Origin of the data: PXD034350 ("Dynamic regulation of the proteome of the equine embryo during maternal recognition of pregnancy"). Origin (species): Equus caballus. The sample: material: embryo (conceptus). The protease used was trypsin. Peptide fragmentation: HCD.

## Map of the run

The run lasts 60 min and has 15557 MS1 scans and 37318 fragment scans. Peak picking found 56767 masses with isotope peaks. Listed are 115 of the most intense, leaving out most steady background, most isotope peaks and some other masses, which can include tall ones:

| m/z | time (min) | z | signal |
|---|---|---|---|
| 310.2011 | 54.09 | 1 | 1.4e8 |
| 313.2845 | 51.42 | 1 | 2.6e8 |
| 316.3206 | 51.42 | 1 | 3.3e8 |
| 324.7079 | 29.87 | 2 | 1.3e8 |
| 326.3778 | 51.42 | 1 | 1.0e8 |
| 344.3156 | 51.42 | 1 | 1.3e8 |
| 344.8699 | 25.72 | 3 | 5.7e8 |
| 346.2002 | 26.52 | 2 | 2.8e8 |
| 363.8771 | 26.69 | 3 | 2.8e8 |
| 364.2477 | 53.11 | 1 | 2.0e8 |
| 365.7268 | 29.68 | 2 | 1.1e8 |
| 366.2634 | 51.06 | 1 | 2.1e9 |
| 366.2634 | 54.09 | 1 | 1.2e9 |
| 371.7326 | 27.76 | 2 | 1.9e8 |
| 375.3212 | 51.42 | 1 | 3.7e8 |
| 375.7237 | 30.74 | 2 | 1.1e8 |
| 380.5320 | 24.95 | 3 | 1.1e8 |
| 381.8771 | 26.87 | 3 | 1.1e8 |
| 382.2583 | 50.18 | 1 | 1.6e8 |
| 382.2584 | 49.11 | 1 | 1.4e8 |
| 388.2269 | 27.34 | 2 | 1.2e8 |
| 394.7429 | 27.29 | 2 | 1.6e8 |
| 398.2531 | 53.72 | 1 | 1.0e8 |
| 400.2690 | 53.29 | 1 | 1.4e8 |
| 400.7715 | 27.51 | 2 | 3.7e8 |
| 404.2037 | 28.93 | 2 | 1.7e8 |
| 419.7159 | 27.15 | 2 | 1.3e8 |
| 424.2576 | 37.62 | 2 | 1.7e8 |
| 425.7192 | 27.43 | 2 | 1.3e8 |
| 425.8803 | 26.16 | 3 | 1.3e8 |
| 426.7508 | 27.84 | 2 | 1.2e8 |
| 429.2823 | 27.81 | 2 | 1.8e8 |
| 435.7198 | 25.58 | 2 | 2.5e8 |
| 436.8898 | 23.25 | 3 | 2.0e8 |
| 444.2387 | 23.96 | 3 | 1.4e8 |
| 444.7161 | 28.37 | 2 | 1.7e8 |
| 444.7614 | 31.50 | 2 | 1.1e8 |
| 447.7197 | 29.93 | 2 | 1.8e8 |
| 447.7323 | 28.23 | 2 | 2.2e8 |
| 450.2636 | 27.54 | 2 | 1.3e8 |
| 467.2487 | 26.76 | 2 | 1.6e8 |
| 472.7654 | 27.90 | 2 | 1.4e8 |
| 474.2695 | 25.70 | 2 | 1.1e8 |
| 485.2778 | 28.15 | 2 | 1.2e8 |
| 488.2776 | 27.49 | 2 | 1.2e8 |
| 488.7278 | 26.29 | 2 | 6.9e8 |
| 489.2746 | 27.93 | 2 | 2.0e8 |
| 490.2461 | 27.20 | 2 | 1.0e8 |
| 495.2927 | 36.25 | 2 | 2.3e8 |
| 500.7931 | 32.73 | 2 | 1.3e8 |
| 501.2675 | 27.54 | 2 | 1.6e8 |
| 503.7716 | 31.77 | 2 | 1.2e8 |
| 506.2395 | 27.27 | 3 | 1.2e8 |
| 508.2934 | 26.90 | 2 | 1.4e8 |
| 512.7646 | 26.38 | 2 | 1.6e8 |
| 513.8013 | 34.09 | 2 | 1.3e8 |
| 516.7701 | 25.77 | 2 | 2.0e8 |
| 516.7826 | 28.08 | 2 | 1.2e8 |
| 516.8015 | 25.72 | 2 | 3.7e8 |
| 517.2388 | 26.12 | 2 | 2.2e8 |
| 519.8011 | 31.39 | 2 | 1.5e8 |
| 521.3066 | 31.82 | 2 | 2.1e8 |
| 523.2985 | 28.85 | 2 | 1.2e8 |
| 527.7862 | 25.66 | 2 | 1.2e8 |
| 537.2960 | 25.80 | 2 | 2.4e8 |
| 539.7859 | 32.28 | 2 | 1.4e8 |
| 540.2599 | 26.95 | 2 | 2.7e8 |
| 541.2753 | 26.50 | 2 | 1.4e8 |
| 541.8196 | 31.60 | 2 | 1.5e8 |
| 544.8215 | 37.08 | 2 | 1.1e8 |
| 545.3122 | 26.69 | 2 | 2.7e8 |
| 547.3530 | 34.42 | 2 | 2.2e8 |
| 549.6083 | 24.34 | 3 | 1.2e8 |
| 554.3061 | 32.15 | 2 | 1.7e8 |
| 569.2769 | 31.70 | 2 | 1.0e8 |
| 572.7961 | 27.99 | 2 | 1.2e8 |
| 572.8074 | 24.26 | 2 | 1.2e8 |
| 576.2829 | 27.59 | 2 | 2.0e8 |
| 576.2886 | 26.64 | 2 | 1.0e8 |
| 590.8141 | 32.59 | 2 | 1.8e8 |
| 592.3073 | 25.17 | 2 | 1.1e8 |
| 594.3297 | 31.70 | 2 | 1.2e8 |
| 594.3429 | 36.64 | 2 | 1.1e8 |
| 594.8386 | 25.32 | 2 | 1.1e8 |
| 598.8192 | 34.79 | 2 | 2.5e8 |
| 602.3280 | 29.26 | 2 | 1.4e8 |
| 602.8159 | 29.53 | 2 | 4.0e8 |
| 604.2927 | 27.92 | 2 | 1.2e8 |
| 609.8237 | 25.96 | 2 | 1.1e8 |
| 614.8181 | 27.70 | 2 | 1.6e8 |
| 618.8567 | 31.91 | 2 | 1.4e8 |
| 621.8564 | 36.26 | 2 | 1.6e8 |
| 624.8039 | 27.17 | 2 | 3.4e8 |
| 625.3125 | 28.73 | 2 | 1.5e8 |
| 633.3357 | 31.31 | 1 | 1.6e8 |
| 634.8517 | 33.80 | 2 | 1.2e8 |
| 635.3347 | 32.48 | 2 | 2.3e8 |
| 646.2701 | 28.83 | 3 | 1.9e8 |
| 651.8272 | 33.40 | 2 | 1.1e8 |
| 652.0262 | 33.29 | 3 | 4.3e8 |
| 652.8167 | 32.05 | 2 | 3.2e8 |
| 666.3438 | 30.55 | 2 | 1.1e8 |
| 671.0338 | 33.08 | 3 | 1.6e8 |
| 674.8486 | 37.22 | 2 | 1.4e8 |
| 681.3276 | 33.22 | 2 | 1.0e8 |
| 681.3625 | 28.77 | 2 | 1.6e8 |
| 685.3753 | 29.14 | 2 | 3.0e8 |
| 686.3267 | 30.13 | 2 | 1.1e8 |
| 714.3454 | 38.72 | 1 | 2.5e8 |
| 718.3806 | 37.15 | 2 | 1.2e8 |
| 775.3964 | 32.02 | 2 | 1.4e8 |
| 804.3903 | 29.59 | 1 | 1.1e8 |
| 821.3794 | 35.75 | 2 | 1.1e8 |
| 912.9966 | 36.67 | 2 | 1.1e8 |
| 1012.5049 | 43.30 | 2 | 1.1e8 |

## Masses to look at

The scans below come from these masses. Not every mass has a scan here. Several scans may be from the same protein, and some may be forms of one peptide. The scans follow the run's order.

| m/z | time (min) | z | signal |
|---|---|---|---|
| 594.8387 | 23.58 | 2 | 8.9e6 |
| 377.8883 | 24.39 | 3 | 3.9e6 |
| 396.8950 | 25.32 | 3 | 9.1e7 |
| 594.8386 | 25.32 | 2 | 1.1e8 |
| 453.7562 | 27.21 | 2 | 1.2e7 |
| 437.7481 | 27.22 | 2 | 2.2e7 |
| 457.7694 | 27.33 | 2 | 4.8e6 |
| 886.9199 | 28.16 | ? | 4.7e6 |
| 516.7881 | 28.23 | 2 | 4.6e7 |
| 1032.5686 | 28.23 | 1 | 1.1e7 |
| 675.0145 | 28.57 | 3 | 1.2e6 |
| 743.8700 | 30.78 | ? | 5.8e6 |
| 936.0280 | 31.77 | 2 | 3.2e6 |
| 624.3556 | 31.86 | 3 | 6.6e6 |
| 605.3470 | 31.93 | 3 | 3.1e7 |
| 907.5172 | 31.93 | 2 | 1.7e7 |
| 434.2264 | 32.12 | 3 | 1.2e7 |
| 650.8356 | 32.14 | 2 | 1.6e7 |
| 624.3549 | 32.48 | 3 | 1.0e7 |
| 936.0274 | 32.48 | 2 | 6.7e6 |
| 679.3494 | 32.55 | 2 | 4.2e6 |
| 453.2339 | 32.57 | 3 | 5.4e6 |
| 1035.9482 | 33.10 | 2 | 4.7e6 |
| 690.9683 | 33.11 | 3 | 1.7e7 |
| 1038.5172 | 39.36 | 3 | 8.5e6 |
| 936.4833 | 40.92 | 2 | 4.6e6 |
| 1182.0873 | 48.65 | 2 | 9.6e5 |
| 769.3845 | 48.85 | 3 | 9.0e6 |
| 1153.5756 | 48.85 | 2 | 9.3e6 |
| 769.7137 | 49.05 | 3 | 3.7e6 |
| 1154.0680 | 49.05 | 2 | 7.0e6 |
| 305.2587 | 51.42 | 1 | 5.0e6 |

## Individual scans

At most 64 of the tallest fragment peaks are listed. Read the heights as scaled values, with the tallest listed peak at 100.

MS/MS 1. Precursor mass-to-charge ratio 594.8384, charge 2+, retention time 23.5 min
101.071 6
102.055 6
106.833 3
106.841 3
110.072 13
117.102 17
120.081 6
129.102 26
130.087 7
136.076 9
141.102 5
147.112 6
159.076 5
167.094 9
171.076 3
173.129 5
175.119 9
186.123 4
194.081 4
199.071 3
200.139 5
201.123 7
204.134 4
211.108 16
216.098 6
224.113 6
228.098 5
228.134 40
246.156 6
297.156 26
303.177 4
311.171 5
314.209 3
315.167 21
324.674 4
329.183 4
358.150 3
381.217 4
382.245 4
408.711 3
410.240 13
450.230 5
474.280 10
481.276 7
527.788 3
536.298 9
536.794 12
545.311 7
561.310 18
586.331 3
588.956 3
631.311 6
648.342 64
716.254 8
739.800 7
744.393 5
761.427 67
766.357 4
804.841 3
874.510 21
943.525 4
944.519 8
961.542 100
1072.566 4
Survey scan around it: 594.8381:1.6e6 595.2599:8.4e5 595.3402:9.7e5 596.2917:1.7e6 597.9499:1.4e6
Leading candidate: VQSILSSGGK(cam)R
Reliability: 0.70
Lower-ranked matches: other (0.30)
Assignments: 101.071 imm(Q) | 173.129 internal SI-CO | 175.119 y1 | 200.139 a2 | 201.123 internal SI | 211.108 b2-NH3 | 216.098 internal QS | 228.134 b2 | 297.156 b3-H2O | 311.171 internal QSI-H2O | 314.209 internal SIL | 315.167 b3 | 324.674 y6(2+) | 329.183 internal QSI | 381.217 y7(2+) | 410.240 b4-H2O | 474.280 y4 | 481.276 y9(2+) | 536.298 y10-H2O(2+) | 536.794 y10-NH3(2+) | 561.310 y5 | 586.331 p-NH3(2+) | 631.311 y6-NH3 | 648.342 y6 | 744.393 y7-NH3 | 761.427 y7 | 874.510 y8 | 943.525 y9-H2O | 944.519 y9-NH3 | 961.542 y9 | 1072.566 y10-NH3

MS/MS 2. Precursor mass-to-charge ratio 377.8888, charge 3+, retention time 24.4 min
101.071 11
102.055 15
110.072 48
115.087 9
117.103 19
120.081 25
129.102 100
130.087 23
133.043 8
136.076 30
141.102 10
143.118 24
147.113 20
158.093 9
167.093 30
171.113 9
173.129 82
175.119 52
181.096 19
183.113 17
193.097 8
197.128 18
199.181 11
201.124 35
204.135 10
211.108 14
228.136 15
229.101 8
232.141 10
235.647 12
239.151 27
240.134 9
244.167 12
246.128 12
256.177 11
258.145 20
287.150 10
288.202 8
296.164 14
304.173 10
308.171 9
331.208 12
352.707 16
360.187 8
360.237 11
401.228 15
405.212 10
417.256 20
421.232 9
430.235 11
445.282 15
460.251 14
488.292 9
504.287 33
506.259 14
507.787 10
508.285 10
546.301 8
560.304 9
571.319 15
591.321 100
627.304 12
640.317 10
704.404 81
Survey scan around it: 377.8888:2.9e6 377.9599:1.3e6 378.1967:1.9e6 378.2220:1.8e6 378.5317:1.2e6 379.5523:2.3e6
Leading candidate: VQSILSSGGKR
Reliability: 0.99
Assignments: 101.071 imm(Q) | 158.093 y1-NH3 | 175.119 y1 | 211.108 b2-NH3 | 228.136 b2 | 296.164 y6(2+) | 352.707 y7(2+) | 360.237 y3 | 417.256 y4 | 504.287 y5 | 507.787 y10-H2O(2+) | 508.285 y10-NH3(2+) | 591.321 y6 | 704.404 y7

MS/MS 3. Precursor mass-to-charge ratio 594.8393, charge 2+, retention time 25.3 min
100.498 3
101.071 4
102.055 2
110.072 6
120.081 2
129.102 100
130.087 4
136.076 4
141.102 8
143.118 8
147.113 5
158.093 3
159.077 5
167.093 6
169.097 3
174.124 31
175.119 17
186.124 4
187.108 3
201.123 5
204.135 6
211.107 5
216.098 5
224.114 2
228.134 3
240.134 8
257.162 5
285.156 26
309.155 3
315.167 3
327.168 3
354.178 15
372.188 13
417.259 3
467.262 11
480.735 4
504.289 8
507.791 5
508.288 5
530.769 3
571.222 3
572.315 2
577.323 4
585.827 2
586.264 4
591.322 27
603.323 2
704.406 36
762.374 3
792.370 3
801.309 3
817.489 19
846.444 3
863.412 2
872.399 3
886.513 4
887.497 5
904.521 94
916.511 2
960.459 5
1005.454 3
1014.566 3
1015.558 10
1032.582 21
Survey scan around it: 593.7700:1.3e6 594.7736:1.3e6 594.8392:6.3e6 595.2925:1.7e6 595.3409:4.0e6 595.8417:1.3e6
Relative to scan 2, this peptide measures about 57.02 Da heavier. The peaks in common include that scan's y1, y4, y5, y6 and y7. Shifted by that mass: that scan's b2 to 285.156.
Leading candidate: (cam)-VQSILSSGGKR
Reliability: 0.85
Lower-ranked matches: other (0.15)
Assignments: 101.071 imm(Q) | 129.102 a1 | 158.093 y1-NH3 | 175.119 y1 | 186.124 internal GK | 201.123 internal SI | 216.098 internal QS | 257.162 a2 | 285.156 b2 | 354.178 b3-H2O | 372.188 b3 | 417.259 y4 | 467.262 b4-H2O | 504.289 y5 | 591.322 y6 | 704.406 y7 | 817.489 y8 | 886.513 y9-H2O | 887.497 y9-NH3 | 904.521 y9 | 1014.566 b10 | 1015.558 y10-NH3 | 1032.582 y10

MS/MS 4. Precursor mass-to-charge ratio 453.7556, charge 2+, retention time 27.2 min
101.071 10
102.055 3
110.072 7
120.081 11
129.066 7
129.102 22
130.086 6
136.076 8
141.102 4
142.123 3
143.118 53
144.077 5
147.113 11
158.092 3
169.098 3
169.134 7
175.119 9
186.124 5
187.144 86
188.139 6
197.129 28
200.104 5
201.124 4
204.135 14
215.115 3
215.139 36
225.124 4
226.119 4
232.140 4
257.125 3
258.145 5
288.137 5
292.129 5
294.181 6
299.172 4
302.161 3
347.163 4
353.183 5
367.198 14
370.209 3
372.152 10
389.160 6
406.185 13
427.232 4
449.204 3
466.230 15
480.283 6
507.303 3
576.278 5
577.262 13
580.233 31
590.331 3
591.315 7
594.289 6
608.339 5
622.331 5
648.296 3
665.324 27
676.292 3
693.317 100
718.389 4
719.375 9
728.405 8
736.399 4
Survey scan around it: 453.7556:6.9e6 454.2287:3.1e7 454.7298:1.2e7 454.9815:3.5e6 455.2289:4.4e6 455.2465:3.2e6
Leading candidate: (cam)-IQQLYGK
Reliability: 0.75
Lower-ranked matches: other (0.25)
Assignments: 101.071 imm(Q) | 129.102 y1-H2O | 130.086 y1-NH3 | 136.076 imm(Y) | 143.118 a1 | 147.113 y1 | 186.124 y2-H2O | 204.135 y2 | 299.172 b2 | 367.198 y3 | 370.209 internal QQL | 427.232 b3 | 480.283 y4 | 591.315 y5-NH3 | 608.339 y5 | 719.375 y6-NH3 | 736.399 y6

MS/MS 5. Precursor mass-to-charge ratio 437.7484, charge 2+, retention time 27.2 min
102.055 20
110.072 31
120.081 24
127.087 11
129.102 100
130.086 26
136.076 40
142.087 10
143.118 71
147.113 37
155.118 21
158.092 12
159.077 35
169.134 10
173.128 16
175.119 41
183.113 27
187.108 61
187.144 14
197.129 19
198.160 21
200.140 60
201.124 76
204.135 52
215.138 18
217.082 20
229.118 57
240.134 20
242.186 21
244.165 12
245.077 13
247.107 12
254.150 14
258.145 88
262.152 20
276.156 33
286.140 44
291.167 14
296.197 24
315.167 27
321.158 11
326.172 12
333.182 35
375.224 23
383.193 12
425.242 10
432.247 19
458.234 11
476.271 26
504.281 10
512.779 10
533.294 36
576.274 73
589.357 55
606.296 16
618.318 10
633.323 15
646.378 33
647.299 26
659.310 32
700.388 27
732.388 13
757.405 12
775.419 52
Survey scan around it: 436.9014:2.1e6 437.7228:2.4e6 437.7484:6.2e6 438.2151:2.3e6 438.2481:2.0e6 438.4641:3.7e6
Leading candidate: VE(cam)LTVEK
Reliability: 0.45
Lower-ranked matches: VELTVE(cam)K (0.25); other (0.30)
Localization is not certain.
Assignments for the leading candidate: 102.055 imm(E) | 129.102 y1-H2O | 130.086 y1-NH3 | 147.113 y1 | 258.145 a2 | 276.156 y2 | 286.140 b2 | 375.224 y3 | 476.271 y4 | 589.357 y5 | 757.405 y6-H2O | 775.419 y6

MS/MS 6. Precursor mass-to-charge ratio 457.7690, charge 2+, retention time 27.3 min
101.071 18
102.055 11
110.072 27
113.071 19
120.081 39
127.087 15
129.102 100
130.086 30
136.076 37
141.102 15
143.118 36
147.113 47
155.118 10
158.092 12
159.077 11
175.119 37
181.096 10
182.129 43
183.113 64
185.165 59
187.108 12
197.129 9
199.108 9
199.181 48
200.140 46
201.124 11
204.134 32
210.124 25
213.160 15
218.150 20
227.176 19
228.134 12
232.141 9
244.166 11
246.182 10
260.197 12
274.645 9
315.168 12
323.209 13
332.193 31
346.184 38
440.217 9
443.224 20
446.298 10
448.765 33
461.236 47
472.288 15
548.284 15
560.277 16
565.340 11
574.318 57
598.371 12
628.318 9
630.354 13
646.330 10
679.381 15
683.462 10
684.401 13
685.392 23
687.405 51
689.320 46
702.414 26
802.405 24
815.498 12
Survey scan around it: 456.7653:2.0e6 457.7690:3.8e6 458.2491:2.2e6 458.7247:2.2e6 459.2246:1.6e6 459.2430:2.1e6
Leading candidate: QVLLENAK
Reliability: 0.99
Assignments: 101.071 a1 | 102.055 imm(E) | 129.102 y1-H2O | 130.086 y1-NH3 | 147.113 y1 | 200.140 a2 | 201.124 y2-NH3 | 210.124 b2-H2O | 218.150 y2 | 228.134 b2 | 315.168 y3-NH3 | 323.209 b3-H2O | 332.193 y3 | 443.224 y4-H2O | 448.765 p-H2O(2+) | 461.236 y4 | 565.340 b5-H2O | 574.318 y5 | 679.381 b6-H2O | 687.405 y6

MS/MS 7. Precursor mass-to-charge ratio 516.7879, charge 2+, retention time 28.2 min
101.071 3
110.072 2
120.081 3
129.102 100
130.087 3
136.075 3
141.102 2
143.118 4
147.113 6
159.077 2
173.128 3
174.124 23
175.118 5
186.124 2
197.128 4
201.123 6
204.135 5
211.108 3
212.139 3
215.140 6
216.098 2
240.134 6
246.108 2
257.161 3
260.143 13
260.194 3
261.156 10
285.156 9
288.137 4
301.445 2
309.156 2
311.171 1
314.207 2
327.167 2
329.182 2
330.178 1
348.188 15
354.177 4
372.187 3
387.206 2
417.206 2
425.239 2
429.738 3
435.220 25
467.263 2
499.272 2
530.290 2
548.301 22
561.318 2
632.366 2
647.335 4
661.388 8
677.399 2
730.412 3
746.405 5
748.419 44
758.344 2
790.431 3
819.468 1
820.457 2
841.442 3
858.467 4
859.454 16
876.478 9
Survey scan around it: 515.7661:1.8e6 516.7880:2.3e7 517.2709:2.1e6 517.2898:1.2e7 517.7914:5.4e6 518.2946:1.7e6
Relative to scan 3, the neutral mass is about 156.10 Da lighter. The peaks in common include scan 3's b2 and b3. Shifted by that mass: scan 3's y4 to 261.156 (y3 here), y5 to 348.188 (y4 here), y6 to 435.220 (y5 here), y7 to 548.301 (y6 here), y8 to 661.388 (y7 here).
Leading candidate: (cam)-VQSILSSGGK
Reliability: 0.90
Assignments: 101.071 imm(Q) | 129.102 a1 | 130.087 y1-NH3 | 147.113 y1 | 173.128 internal SI-CO | 186.124 y2-H2O | 201.123 internal SI | 204.135 y2 | 216.098 internal QS | 257.161 a2 | 261.156 y3 | 285.156 b2 | 311.171 internal QSI-H2O | 314.207 internal SIL | 329.182 internal QSI | 330.178 y4-H2O | 348.188 y4 | 354.177 b3-H2O | 372.187 b3 | 417.206 y5-H2O | 429.738 y9-H2O(2+) | 435.220 y5 | 467.263 b4-H2O | 530.290 y6-H2O | 548.301 y6 | 661.388 y7 | 730.412 y8-H2O | 748.419 y8 | 858.467 y9-H2O | 859.454 y9-NH3 | 876.478 y9

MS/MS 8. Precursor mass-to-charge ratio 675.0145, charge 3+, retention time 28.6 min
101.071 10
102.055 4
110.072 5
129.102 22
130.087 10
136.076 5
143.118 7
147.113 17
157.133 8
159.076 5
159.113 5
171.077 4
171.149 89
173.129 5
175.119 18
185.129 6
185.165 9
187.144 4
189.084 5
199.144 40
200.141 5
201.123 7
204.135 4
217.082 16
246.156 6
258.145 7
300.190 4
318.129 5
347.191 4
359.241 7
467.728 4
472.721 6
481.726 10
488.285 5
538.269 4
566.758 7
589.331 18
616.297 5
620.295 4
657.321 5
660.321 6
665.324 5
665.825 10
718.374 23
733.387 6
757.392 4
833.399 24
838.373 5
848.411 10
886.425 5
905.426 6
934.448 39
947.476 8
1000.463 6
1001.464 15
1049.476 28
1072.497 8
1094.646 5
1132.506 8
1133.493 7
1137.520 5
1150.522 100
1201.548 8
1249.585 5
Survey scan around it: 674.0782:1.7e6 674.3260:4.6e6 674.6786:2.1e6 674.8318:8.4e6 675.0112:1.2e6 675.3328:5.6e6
Leading candidate: LAQDEEGNASLQQHQLIK as its M+1 isotope
Reliability: 0.70
Lower-ranked matches: KTGASLTQC(cam)FHQTLTMAK (0.05); other (0.25)
More than one sequence is compatible with the scan.
Assignments for the leading candidate: 101.071 imm(Q) | 102.055 imm(E) | 110.072 imm(H) | 129.102 y1-H2O | 130.087 y1-NH3 | 147.113 y1 | 157.133 a2 | 185.129 b2 | 187.144 y3(2+) | 733.387 y13(2+)

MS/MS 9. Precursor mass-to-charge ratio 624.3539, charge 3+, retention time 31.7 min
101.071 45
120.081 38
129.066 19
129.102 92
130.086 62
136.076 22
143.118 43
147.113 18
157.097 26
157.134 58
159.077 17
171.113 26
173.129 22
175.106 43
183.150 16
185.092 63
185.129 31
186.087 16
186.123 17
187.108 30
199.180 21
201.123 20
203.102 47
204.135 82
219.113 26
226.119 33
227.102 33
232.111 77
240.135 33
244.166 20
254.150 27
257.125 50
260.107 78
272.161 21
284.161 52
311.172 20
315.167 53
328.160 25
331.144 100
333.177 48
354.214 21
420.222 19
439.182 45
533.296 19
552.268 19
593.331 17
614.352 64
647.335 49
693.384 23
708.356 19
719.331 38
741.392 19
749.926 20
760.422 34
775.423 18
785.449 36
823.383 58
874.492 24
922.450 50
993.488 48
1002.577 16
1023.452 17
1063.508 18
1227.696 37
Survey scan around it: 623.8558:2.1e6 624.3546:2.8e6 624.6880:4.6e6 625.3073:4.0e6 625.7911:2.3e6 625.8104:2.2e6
Leading candidate: TTVALSAPQKVELTVE(cam)K
Reliability: 0.75
Lower-ranked matches: other (0.25)
Assignments: 101.071 imm(Q) | 129.102 y1-H2O | 130.086 y1-NH3 | 147.113 y1 | 175.106 a2 | 185.092 b2-H2O | 203.102 b2 | 254.150 internal TVA-H2O | 272.161 internal TVA | 284.161 b3-H2O | 315.167 y2-H2O | 333.177 y2 | 354.214 internal PQK | 533.296 y4 | 614.352 y10(2+) | 693.384 y12(2+) | 749.926 y13(2+) | 775.423 y6 | 785.449 y14(2+) | 874.492 y7 | 1002.577 y8 | 1227.696 y10

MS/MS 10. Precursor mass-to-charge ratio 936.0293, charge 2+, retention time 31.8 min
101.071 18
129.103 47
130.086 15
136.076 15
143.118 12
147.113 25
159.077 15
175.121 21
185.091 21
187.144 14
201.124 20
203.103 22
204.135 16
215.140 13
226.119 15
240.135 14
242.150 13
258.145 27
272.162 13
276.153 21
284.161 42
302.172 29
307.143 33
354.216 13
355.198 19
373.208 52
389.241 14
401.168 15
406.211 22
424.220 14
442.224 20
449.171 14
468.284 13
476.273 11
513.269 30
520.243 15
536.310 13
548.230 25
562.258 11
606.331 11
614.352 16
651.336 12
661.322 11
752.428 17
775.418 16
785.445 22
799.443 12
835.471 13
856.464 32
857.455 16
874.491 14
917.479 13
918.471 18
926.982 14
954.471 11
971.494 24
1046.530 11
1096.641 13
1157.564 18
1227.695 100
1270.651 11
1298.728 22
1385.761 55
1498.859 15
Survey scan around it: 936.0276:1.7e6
Leading candidate: TTVALSAPQKVE(cam)LTVEK
Reliability: 0.75
Lower-ranked matches: other (0.25)
Assignments: 101.071 imm(Q) | 129.103 y1-H2O | 130.086 y1-NH3 | 147.113 y1 | 159.077 internal SA | 185.091 b2-H2O | 187.144 internal LT-CO | 201.124 internal TV | 203.103 b2 | 215.140 internal LT | 226.119 internal PQ | 258.145 y2-H2O | 272.162 internal TVA | 276.153 y2 | 284.161 b3-H2O | 302.172 b3 | 354.216 internal PQK | 355.198 b4-H2O | 373.208 b4 | 468.284 b5-H2O | 476.273 y4 | 614.352 y10(2+) | 752.428 internal PQKVE(cam)L | 775.418 y6 | 785.445 y14(2+) | 857.455 y7-NH3 | 874.491 y7 | 1096.641 b11 | 1227.695 y10 | 1298.728 y11 | 1385.761 y12 | 1498.859 y13

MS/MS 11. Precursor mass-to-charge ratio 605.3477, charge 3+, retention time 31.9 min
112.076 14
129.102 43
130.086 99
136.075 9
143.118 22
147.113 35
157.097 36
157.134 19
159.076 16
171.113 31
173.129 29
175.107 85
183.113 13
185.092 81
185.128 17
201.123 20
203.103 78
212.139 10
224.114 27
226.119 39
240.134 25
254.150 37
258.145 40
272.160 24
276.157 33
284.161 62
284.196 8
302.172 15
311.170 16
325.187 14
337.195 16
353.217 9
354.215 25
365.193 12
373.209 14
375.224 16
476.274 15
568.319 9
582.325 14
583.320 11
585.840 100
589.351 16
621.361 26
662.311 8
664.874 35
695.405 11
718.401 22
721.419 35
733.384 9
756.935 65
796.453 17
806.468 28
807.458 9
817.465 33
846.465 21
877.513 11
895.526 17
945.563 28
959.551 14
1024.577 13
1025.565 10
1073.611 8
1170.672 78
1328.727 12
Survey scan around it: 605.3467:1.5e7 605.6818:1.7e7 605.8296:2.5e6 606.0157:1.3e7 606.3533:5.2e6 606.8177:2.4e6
Leading candidate: TTVALSAPQKVELTVEK
Reliability: 0.99
Assignments: 129.102 y1-H2O | 130.086 y1-NH3 | 143.118 internal VA-CO | 147.113 y1 | 157.134 internal AL-CO | 159.076 internal SA | 171.113 internal VA | 173.129 internal TV-CO | 175.107 a2 | 183.113 internal TV-H2O | 185.092 b2-H2O | 185.128 internal AL | 201.123 internal TV | 203.103 b2 | 226.119 internal PQ | 254.150 internal TVA-H2O | 258.145 y2-H2O | 272.160 internal TVA | 276.157 y2 | 284.161 b3-H2O | 284.196 internal VAL | 302.172 b3 | 354.215 internal PQK | 373.209 b4 | 375.224 y3 | 476.274 y4 | 582.325 internal PQKVE | 585.840 y10(2+) | 589.351 y5 | 621.361 y11(2+) | 664.874 y12(2+) | 695.405 internal PQKVEL | 718.401 y6 | 721.419 y13(2+) | 756.935 y14(2+) | 806.468 y15(2+) | 817.465 y7 | 945.563 y8 | 1073.611 y9 | 1170.672 y10 | 1328.727 y12

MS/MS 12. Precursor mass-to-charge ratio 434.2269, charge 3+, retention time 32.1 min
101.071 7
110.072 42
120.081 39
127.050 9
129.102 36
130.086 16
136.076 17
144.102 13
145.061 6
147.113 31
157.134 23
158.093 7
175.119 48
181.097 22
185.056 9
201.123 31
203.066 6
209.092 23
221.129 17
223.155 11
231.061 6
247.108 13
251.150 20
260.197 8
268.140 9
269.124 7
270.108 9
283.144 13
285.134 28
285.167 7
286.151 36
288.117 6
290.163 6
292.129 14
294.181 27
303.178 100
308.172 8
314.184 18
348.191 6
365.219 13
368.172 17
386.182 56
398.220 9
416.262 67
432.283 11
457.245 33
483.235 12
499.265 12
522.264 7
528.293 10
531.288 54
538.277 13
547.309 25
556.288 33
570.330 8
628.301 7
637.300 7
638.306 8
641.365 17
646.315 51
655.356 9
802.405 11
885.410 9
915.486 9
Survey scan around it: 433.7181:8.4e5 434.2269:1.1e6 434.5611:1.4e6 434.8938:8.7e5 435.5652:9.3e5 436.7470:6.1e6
Leading candidate: TFHLGVDDIQR
Reliability: 0.99
Assignments: 101.071 imm(Q) | 110.072 imm(H) | 120.081 imm(F) | 158.093 y1-NH3 | 175.119 y1 | 203.066 internal DD-CO | 221.129 a2 | 223.155 internal HL-CO | 231.061 internal DD | 251.150 internal HL | 285.134 internal FH | 285.167 y2-H2O | 286.151 y2-NH3 | 303.178 y2 | 308.172 internal HLG | 368.172 b3-H2O | 386.182 b3 | 398.220 internal FHL | 416.262 y3 | 499.265 b4 | 528.293 a5 | 531.288 y4 | 538.277 b5-H2O | 556.288 b5 | 628.301 y5-H2O | 646.315 y5 | 655.356 b6 | 802.405 y7 | 885.410 b8 | 915.486 y8

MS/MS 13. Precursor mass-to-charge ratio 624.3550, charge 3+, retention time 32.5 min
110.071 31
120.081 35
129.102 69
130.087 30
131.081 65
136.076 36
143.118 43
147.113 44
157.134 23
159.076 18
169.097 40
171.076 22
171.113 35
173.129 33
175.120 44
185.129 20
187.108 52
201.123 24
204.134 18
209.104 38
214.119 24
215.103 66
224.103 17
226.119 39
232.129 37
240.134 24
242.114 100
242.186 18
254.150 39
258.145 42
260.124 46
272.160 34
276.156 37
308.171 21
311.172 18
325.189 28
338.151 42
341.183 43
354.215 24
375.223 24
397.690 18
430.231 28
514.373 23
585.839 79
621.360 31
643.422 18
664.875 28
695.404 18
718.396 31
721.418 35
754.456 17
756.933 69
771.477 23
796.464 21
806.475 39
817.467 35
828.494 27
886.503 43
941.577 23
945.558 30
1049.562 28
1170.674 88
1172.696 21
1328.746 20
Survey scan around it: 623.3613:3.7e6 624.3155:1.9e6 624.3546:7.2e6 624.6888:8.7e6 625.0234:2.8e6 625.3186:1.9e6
Against scan 11, the neutral mass is about 57.02 Da heavier. The peaks in common include that scan's y10, y10(2+), y11(2+), y12, y12(2+), y13(2+), y14(2+) and y15(2+). Moved by the same mass: that scan's b2 to 260.124, b4 to 430.231.
Leading candidate: (cam)-TTVALSAPQKVELTVEK
Reliability: 0.85
Lower-ranked matches: other (0.15)
Assignments: 129.102 y1-H2O | 130.087 y1-NH3 | 131.081 a1 | 143.118 internal VA-CO | 147.113 y1 | 157.134 internal AL-CO | 159.076 b1 | 169.097 internal AP | 171.113 internal VA | 173.129 internal TV-CO | 185.129 internal AL | 201.123 internal TV | 226.119 internal PQ | 232.129 a2 | 242.114 b2-H2O | 254.150 internal TVA-H2O | 258.145 y2-H2O | 260.124 b2 | 272.160 internal TVA | 276.156 y2 | 341.183 b3-H2O | 354.215 internal PQK | 375.223 y3 | 430.231 b4 | 585.839 y10(2+) | 621.360 y11(2+) | 664.875 y12(2+) | 695.404 internal PQKVEL | 718.396 y6 | 721.418 y13(2+) | 756.933 y14(2+) | 806.475 y15(2+) | 817.467 y7 | 945.558 y8 | 1170.674 y10 | 1328.746 y12

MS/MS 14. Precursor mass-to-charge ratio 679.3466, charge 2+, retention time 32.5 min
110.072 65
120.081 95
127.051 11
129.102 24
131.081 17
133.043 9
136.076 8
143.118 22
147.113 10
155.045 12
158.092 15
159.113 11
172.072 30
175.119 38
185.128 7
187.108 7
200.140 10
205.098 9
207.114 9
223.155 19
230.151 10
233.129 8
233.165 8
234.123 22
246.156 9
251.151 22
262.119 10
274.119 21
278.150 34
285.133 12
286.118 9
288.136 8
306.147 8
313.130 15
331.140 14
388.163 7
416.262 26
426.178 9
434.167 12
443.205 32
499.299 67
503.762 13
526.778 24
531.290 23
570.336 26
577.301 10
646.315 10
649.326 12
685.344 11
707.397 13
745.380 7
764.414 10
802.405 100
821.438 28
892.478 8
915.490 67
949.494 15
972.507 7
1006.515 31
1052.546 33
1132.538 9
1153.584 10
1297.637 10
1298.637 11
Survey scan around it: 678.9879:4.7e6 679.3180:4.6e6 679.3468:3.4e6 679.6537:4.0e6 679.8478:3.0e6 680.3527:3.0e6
Compared with scan 12, the neutral mass is about 57.02 Da heavier. Shared peaks include that scan's y1, y3, y4, y5, y7 and y8. Moved by the same mass: scan 12's b3 to 443.205.
Leading candidate: (cam)-TFHLGVDDIQR
Reliability: 0.70
Lower-ranked matches: other (0.30)
Assignments: 110.072 imm(H) | 120.081 imm(F) | 131.081 a1 | 158.092 y1-NH3 | 175.119 y1 | 223.155 internal HL-CO | 251.151 internal HL | 278.150 a2 | 285.133 internal FH | 288.136 b2-H2O | 306.147 b2 | 416.262 y3 | 443.205 b3 | 526.778 y9(2+) | 531.290 y4 | 646.315 y5 | 745.380 y6 | 802.405 y7 | 915.490 y8 | 1052.546 y9

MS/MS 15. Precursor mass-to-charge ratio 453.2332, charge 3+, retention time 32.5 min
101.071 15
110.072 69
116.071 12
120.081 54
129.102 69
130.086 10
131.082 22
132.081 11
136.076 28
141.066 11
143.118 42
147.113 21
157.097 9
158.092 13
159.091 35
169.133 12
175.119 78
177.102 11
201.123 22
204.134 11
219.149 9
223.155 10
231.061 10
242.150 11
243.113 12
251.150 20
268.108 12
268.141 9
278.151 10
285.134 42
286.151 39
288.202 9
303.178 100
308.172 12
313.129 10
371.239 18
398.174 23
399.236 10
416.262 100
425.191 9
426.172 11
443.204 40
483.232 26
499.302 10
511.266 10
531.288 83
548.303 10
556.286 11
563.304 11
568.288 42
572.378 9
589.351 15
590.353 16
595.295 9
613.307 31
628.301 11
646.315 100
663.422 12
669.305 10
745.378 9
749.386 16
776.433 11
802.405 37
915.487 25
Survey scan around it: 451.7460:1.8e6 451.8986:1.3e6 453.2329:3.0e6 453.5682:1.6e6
Compared with scan 12, this peptide measures about 57.02 Da heavier. Recurring here: scan 12's y1, y2, y3, y4, y5, y7 and y8. Moved by the same mass: scan 12's b3 to 443.204, b4 to 556.286, b5 to 613.307.
Leading candidate: (cam)-TFHLGVDDIQR
Reliability: 0.70
Lower-ranked matches: TFH(cam)LGVDDIQR (0.05); other (0.25)
Localization is not certain.
Assignments for the leading candidate: 101.071 imm(Q) | 110.072 imm(H) | 120.081 imm(F) | 129.102 internal GV-CO | 131.082 a1 | 157.097 internal GV | 158.092 y1-NH3 | 175.119 y1 | 223.155 internal HL-CO | 231.061 internal DD | 242.150 internal IQ | 251.150 internal HL | 278.151 a2 | 285.134 internal FH | 286.151 y2-NH3 | 303.178 y2 | 308.172 internal HLG | 399.236 y3-NH3 | 416.262 y3 | 425.191 b3-H2O | 443.204 b3 | 531.288 y4 | 556.286 b4 | 595.295 b5-H2O | 613.307 b5 | 628.301 y5-H2O | 646.315 y5 | 745.378 y6 | 802.405 y7 | 915.487 y8

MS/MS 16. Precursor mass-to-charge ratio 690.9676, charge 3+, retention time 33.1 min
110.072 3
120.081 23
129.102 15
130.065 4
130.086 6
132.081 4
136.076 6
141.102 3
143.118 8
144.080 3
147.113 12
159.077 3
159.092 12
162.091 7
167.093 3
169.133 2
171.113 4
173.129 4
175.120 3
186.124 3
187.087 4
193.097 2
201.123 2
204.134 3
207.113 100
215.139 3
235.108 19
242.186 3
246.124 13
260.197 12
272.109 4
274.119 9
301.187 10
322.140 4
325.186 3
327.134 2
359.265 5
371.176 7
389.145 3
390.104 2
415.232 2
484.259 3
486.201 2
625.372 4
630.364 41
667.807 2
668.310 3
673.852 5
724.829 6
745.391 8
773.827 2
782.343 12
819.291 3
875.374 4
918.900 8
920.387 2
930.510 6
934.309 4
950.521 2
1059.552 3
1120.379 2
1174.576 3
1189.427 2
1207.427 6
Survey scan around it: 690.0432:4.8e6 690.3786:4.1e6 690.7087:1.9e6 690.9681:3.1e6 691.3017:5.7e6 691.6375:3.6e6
Leading candidate: no confident match

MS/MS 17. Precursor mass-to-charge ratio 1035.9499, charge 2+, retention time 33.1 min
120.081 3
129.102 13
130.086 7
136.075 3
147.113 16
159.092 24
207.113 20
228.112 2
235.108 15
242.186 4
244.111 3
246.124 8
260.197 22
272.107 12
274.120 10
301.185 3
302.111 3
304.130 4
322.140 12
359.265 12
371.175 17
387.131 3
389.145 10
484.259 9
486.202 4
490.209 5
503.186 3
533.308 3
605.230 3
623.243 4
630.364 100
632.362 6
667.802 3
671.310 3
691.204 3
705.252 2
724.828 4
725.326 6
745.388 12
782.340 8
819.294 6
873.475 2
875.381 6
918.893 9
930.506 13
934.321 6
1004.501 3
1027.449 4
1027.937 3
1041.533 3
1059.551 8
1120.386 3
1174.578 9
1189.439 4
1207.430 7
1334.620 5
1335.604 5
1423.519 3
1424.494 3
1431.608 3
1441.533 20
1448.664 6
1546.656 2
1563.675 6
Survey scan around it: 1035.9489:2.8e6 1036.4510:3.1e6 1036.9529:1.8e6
Leading candidate: unknown

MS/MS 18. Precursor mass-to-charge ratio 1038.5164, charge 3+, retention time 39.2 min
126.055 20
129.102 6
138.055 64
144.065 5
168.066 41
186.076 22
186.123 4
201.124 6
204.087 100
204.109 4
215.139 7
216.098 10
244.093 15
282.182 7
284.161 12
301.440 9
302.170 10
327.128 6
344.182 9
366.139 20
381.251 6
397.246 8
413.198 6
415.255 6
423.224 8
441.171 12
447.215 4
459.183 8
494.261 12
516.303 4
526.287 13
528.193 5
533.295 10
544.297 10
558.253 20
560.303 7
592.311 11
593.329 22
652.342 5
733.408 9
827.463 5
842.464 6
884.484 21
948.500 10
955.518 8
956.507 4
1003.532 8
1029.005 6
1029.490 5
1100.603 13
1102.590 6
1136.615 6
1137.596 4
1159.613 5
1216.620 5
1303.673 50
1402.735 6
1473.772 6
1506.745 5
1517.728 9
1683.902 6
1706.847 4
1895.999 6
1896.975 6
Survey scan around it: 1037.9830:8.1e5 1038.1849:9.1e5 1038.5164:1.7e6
Leading candidate: no confident match

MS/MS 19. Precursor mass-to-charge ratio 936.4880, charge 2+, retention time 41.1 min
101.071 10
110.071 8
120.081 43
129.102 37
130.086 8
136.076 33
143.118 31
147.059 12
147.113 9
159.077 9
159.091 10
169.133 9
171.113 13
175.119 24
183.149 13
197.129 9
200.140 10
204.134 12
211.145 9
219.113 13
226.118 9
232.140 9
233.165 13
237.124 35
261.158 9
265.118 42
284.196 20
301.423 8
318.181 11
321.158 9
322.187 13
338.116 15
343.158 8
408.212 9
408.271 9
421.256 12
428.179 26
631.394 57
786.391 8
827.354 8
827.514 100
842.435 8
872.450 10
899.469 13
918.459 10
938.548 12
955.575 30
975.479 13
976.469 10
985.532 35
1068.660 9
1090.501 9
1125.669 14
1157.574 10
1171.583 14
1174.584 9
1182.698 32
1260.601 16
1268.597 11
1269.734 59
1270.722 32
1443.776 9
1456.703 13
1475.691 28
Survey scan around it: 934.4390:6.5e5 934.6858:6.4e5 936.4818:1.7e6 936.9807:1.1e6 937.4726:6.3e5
Leading candidate: IGIIGGTGLDDSE(cam)ILEGR
Reliability: 0.15
Lower-ranked matches: IGIIGGTGLDDSEILE(cam)GR (0.15); IGIIGGTGLDD(cam)SEILEGR (0.05); other (0.65)
Localization is not certain.
Assignments for the leading candidate: 143.118 a2 | 171.113 b2 | 175.119 y1 | 232.140 y2 | 284.196 b3 | 786.391 y15-NH3(2+) | 842.435 y7-H2O | 975.479 y8 | 1090.501 y9 | 1260.601 y11 | 1475.691 y14

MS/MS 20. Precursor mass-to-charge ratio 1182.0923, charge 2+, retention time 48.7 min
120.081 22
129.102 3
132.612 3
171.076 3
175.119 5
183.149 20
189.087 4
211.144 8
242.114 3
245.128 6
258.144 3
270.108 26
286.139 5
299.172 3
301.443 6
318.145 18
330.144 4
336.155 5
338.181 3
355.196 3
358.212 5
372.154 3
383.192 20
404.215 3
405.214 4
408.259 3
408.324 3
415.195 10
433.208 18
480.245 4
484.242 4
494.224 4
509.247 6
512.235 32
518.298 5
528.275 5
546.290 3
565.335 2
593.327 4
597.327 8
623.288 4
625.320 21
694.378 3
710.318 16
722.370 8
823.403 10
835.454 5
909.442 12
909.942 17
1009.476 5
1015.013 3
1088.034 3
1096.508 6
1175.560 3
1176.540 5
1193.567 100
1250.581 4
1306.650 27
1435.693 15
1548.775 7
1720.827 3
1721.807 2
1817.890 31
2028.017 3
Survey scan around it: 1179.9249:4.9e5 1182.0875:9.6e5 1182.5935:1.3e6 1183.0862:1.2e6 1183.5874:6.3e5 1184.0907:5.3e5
Leading candidate: STFPLPD(cam)LELPSWLSNGNYR
Reliability: 0.90
Assignments: 120.081 imm(F) | 171.076 b2-H2O | 175.119 y1 | 183.149 internal PL-CO | 189.087 b2 | 211.144 internal PL | 242.114 internal PD(cam)-CO | 245.128 internal FP | 258.144 internal D(cam)L-CO | 270.108 internal PD(cam) | 286.139 internal D(cam)L | 318.145 b3-H2O | 336.155 b3 | 338.181 y2 | 358.212 internal FPL | 383.192 internal LPD(cam) | 405.214 a4 | 415.195 b4-H2O | 433.208 b4 | 480.245 internal PLPD(cam) | 509.247 y4 | 512.235 internal PD(cam)LE | 518.298 a5 | 528.275 b5-H2O | 546.290 b5 | 593.327 internal PLPD(cam)L | 623.288 y5 | 625.320 internal PD(cam)LEL | 710.318 y6 | 722.370 internal PLPD(cam)LE | 823.403 y7 | 909.442 y15(2+) | 909.942 y15(2+) isotope | 1009.476 y8 | 1088.034 y18(2+) | 1096.508 y9 | 1175.560 y10-H2O | 1176.540 y10-NH3 | 1193.567 y10 | 1306.650 y11 | 1435.693 y12 | 1548.775 y13 | 1720.827 y14 | 1817.890 y15 | 2028.017 y17

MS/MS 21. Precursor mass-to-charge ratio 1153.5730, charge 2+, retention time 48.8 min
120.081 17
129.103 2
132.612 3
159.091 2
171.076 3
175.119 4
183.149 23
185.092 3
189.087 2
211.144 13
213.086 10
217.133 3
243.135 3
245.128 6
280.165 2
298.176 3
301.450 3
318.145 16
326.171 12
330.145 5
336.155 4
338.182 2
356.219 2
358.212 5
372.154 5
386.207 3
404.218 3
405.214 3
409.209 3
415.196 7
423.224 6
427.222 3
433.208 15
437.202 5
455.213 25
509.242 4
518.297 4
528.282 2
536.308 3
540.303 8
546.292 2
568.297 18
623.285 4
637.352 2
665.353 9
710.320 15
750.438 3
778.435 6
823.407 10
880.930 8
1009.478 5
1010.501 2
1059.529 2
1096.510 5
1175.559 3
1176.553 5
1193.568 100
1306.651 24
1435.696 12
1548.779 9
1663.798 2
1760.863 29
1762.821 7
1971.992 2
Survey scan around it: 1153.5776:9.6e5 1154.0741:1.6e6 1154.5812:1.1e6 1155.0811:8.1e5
Against scan 20, this peptide measures about 57.04 Da lighter. Shared peaks include scan 20's y6, y7, y8, y9, y10, y11, y12 and y13. Shifted by that mass, divided by the ion's charge: scan 20's y14 to 1663.798, y15 to 1760.863, y15(2+) to 880.930, y18(2+) to 1059.529.
Leading candidate: STFPLPDLELPSWLSNGNYR
Reliability: 0.99
Assignments: 120.081 imm(F) | 159.091 imm(W) | 171.076 b2-H2O | 175.119 y1 | 183.149 internal PL-CO | 185.092 internal PS | 189.087 b2 | 211.144 internal PL | 213.086 internal PD | 217.133 internal FP-CO | 243.135 internal LE | 245.128 internal FP | 280.165 internal LPS-H2O | 298.176 internal LPS | 318.145 b3-H2O | 326.171 internal LPD | 336.155 b3 | 338.182 y2 | 356.219 internal LEL | 358.212 internal FPL | 405.214 a4 | 415.196 b4-H2O | 423.224 internal PLPD | 433.208 b4 | 455.213 internal PDLE | 509.242 y4 | 518.297 a5 | 528.282 b5-H2O | 536.308 internal PLPDL | 546.292 b5 | 568.297 internal PDLEL | 623.285 y5 | 665.353 internal PLPDLE | 710.320 y6 | 823.407 y7 | 880.930 y15(2+) | 1009.478 y8 | 1059.529 y18(2+) | 1096.510 y9 | 1175.559 y10-H2O | 1176.553 y10-NH3 | 1193.568 y10 | 1306.651 y11 | 1435.696 y12 | 1548.779 y13 | 1663.798 y14 | 1760.863 y15

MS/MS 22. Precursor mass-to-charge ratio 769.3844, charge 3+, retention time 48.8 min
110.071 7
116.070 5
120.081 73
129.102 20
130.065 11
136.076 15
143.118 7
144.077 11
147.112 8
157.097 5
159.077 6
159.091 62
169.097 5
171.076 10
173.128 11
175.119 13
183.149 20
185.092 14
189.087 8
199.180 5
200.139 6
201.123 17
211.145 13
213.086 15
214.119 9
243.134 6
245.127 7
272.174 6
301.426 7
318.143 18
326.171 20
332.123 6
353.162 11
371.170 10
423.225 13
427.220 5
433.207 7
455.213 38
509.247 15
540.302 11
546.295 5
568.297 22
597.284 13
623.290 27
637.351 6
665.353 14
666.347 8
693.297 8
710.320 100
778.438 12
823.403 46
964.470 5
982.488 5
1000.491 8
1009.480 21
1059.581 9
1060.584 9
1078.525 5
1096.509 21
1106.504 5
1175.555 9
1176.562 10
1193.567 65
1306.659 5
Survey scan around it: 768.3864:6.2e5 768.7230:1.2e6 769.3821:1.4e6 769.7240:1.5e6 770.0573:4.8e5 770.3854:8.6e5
Same neutral mass as scan 21, in a different charge state and at about the same time. Shared peaks include scan 21's y4, y5, y6, y7, y8, y9, y10 and y11.
Leading candidate: STFPLPDLELPSWLSNGNYR
Reliability: 0.99
Assignments: 120.081 imm(F) | 136.076 imm(Y) | 157.097 internal PS-CO | 159.091 imm(W) | 171.076 b2-H2O | 173.128 internal LS-CO | 175.119 y1 | 183.149 internal PL-CO | 185.092 internal PS | 189.087 b2 | 201.123 internal LS | 211.145 internal PL | 213.086 internal PD | 243.134 internal LE | 245.127 internal FP | 318.143 b3-H2O | 326.171 internal LPD | 353.162 internal PSW-H2O | 371.170 internal PSW | 423.225 internal PLPD | 427.220 internal ELPS | 433.207 b4 | 455.213 internal PDLE | 509.247 y4 | 546.295 b5 | 568.297 internal PDLEL | 597.284 y10(2+) | 623.290 y5 | 665.353 internal PLPDLE | 693.297 y6-NH3 | 710.320 y6 | 823.403 y7 | 982.488 b9-H2O | 1000.491 b9 | 1009.480 y8 | 1096.509 y9 | 1175.555 y10-H2O | 1176.562 y10-H2O isotope | 1193.567 y10 | 1306.659 y11

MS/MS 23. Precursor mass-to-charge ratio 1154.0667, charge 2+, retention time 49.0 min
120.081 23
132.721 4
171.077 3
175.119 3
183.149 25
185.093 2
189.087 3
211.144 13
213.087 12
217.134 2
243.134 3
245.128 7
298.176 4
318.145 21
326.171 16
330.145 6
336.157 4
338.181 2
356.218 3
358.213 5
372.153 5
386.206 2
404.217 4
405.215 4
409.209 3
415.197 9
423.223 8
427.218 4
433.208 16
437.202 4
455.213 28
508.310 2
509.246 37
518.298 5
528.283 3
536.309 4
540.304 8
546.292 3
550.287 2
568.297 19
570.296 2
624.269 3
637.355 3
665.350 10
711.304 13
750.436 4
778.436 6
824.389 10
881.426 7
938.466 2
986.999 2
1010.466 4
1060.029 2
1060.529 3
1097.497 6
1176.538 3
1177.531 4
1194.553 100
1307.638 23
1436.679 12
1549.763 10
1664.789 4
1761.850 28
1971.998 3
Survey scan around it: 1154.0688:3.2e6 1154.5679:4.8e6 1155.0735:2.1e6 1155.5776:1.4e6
Against scan 21, the neutral mass is about 0.99 Da heavier. Shared peaks include scan 21's b2, b3, b4, b5, y1, y2 and y4. Shifted by that mass: that scan's y5 to 624.269, y6 to 711.304, y7 to 824.389, y8 to 1010.466, y9 to 1097.497.
Leading candidate: STFPLPDLELPSWLSN(deam)GNYR
Reliability: 0.99
Assignments: 120.081 imm(F) | 171.077 b2-H2O | 175.119 y1 | 183.149 internal PL-CO | 185.093 internal PS | 189.087 b2 | 211.144 internal PL | 213.087 internal PD | 217.134 internal FP-CO | 243.134 internal LE | 245.128 internal FP | 298.176 internal LPS | 318.145 b3-H2O | 326.171 internal LPD | 336.157 b3 | 338.181 y2 | 356.218 internal LEL | 358.213 internal FPL | 405.215 a4 | 415.197 b4-H2O | 423.223 internal PLPD | 427.218 internal ELPS | 433.208 b4 | 455.213 internal PDLE | 509.246 y4 | 518.298 a5 | 528.283 b5-H2O | 536.309 internal PLPDL | 546.292 b5 | 568.297 internal PDLEL | 624.269 y5 | 665.350 internal PLPDLE | 711.304 y6 | 824.389 y7 | 881.426 y15(2+) | 1010.466 y8 | 1060.029 y18(2+) | 1060.529 y18(2+) isotope | 1097.497 y9 | 1176.538 y10-H2O | 1177.531 y10-NH3 | 1194.553 y10 | 1307.638 y11 | 1436.679 y12 | 1549.763 y13 | 1664.789 y14 | 1761.850 y15

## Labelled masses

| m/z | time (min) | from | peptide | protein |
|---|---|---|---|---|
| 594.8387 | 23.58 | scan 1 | VQSILSSGGK(cam)R (uncertain) | GM2A, if the peptide is right |
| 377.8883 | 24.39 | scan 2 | VQSILSSGGKR | GM2A |
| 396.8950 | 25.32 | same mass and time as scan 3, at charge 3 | (cam)-VQSILSSGGKR | GM2A |
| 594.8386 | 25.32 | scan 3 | (cam)-VQSILSSGGKR | GM2A |
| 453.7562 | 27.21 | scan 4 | (cam)-IQQLYGK (uncertain) | MMP26, if the peptide is right |
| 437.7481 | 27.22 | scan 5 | VE(cam)LTVEK (only a guess) | GM2A, if the peptide is right |
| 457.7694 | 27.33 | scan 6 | QVLLENAK | MTAP |
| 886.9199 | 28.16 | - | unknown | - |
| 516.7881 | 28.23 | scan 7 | (cam)-VQSILSSGGK | GM2A |
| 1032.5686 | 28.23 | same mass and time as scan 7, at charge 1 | (cam)-VQSILSSGGK | GM2A |
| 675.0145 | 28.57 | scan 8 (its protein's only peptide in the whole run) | LAQDEEGNASLQQHQLIK as its M+1 isotope (uncertain) | PDHX, if the peptide is right (rests on one peptide) |
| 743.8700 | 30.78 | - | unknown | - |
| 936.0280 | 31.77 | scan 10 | TTVALSAPQKVE(cam)LTVEK (uncertain) | GM2A, if the peptide is right |
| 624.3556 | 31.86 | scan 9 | TTVALSAPQKVELTVE(cam)K (uncertain) | GM2A, if the peptide is right |
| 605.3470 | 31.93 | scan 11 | TTVALSAPQKVELTVEK | GM2A |
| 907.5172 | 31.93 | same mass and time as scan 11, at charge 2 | TTVALSAPQKVELTVEK | GM2A |
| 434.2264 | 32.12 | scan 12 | TFHLGVDDIQR | MMP26 |
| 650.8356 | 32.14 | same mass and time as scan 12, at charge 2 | TFHLGVDDIQR | MMP26 |
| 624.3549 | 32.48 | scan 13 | (cam)-TTVALSAPQKVELTVEK | GM2A |
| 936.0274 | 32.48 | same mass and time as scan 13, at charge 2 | (cam)-TTVALSAPQKVELTVEK | GM2A |
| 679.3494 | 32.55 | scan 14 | (cam)-TFHLGVDDIQR (uncertain) | MMP26, if the peptide is right |
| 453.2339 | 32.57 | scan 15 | (cam)-TFHLGVDDIQR (uncertain) | MMP26, if the peptide is right |
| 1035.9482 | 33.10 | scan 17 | unknown | - |
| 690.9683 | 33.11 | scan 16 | unknown | - |
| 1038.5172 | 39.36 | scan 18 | unknown | - |
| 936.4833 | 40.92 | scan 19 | IGIIGGTGLDDSE(cam)ILEGR (only a guess) | MTAP, if the peptide is right |
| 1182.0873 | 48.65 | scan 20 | STFPLPD(cam)LELPSWLSNGNYR | GM2A |
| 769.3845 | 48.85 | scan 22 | STFPLPDLELPSWLSNGNYR | GM2A |
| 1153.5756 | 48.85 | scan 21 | STFPLPDLELPSWLSNGNYR | GM2A |
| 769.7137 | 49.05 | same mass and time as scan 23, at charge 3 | STFPLPDLELPSWLSN(deam)GNYR | GM2A |
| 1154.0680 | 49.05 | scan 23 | STFPLPDLELPSWLSN(deam)GNYR | GM2A |
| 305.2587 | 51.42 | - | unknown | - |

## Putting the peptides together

- Scans 2, 3, 7, 11, 13, 20, 21, 22 and 23: 4 peptides of GM2 activator protein (GM2A, Q3S4D6). These scans cover residues 72-88 and 150-180 of its 193 residues. Scans 1, 5, 9 and 10 may belong here too.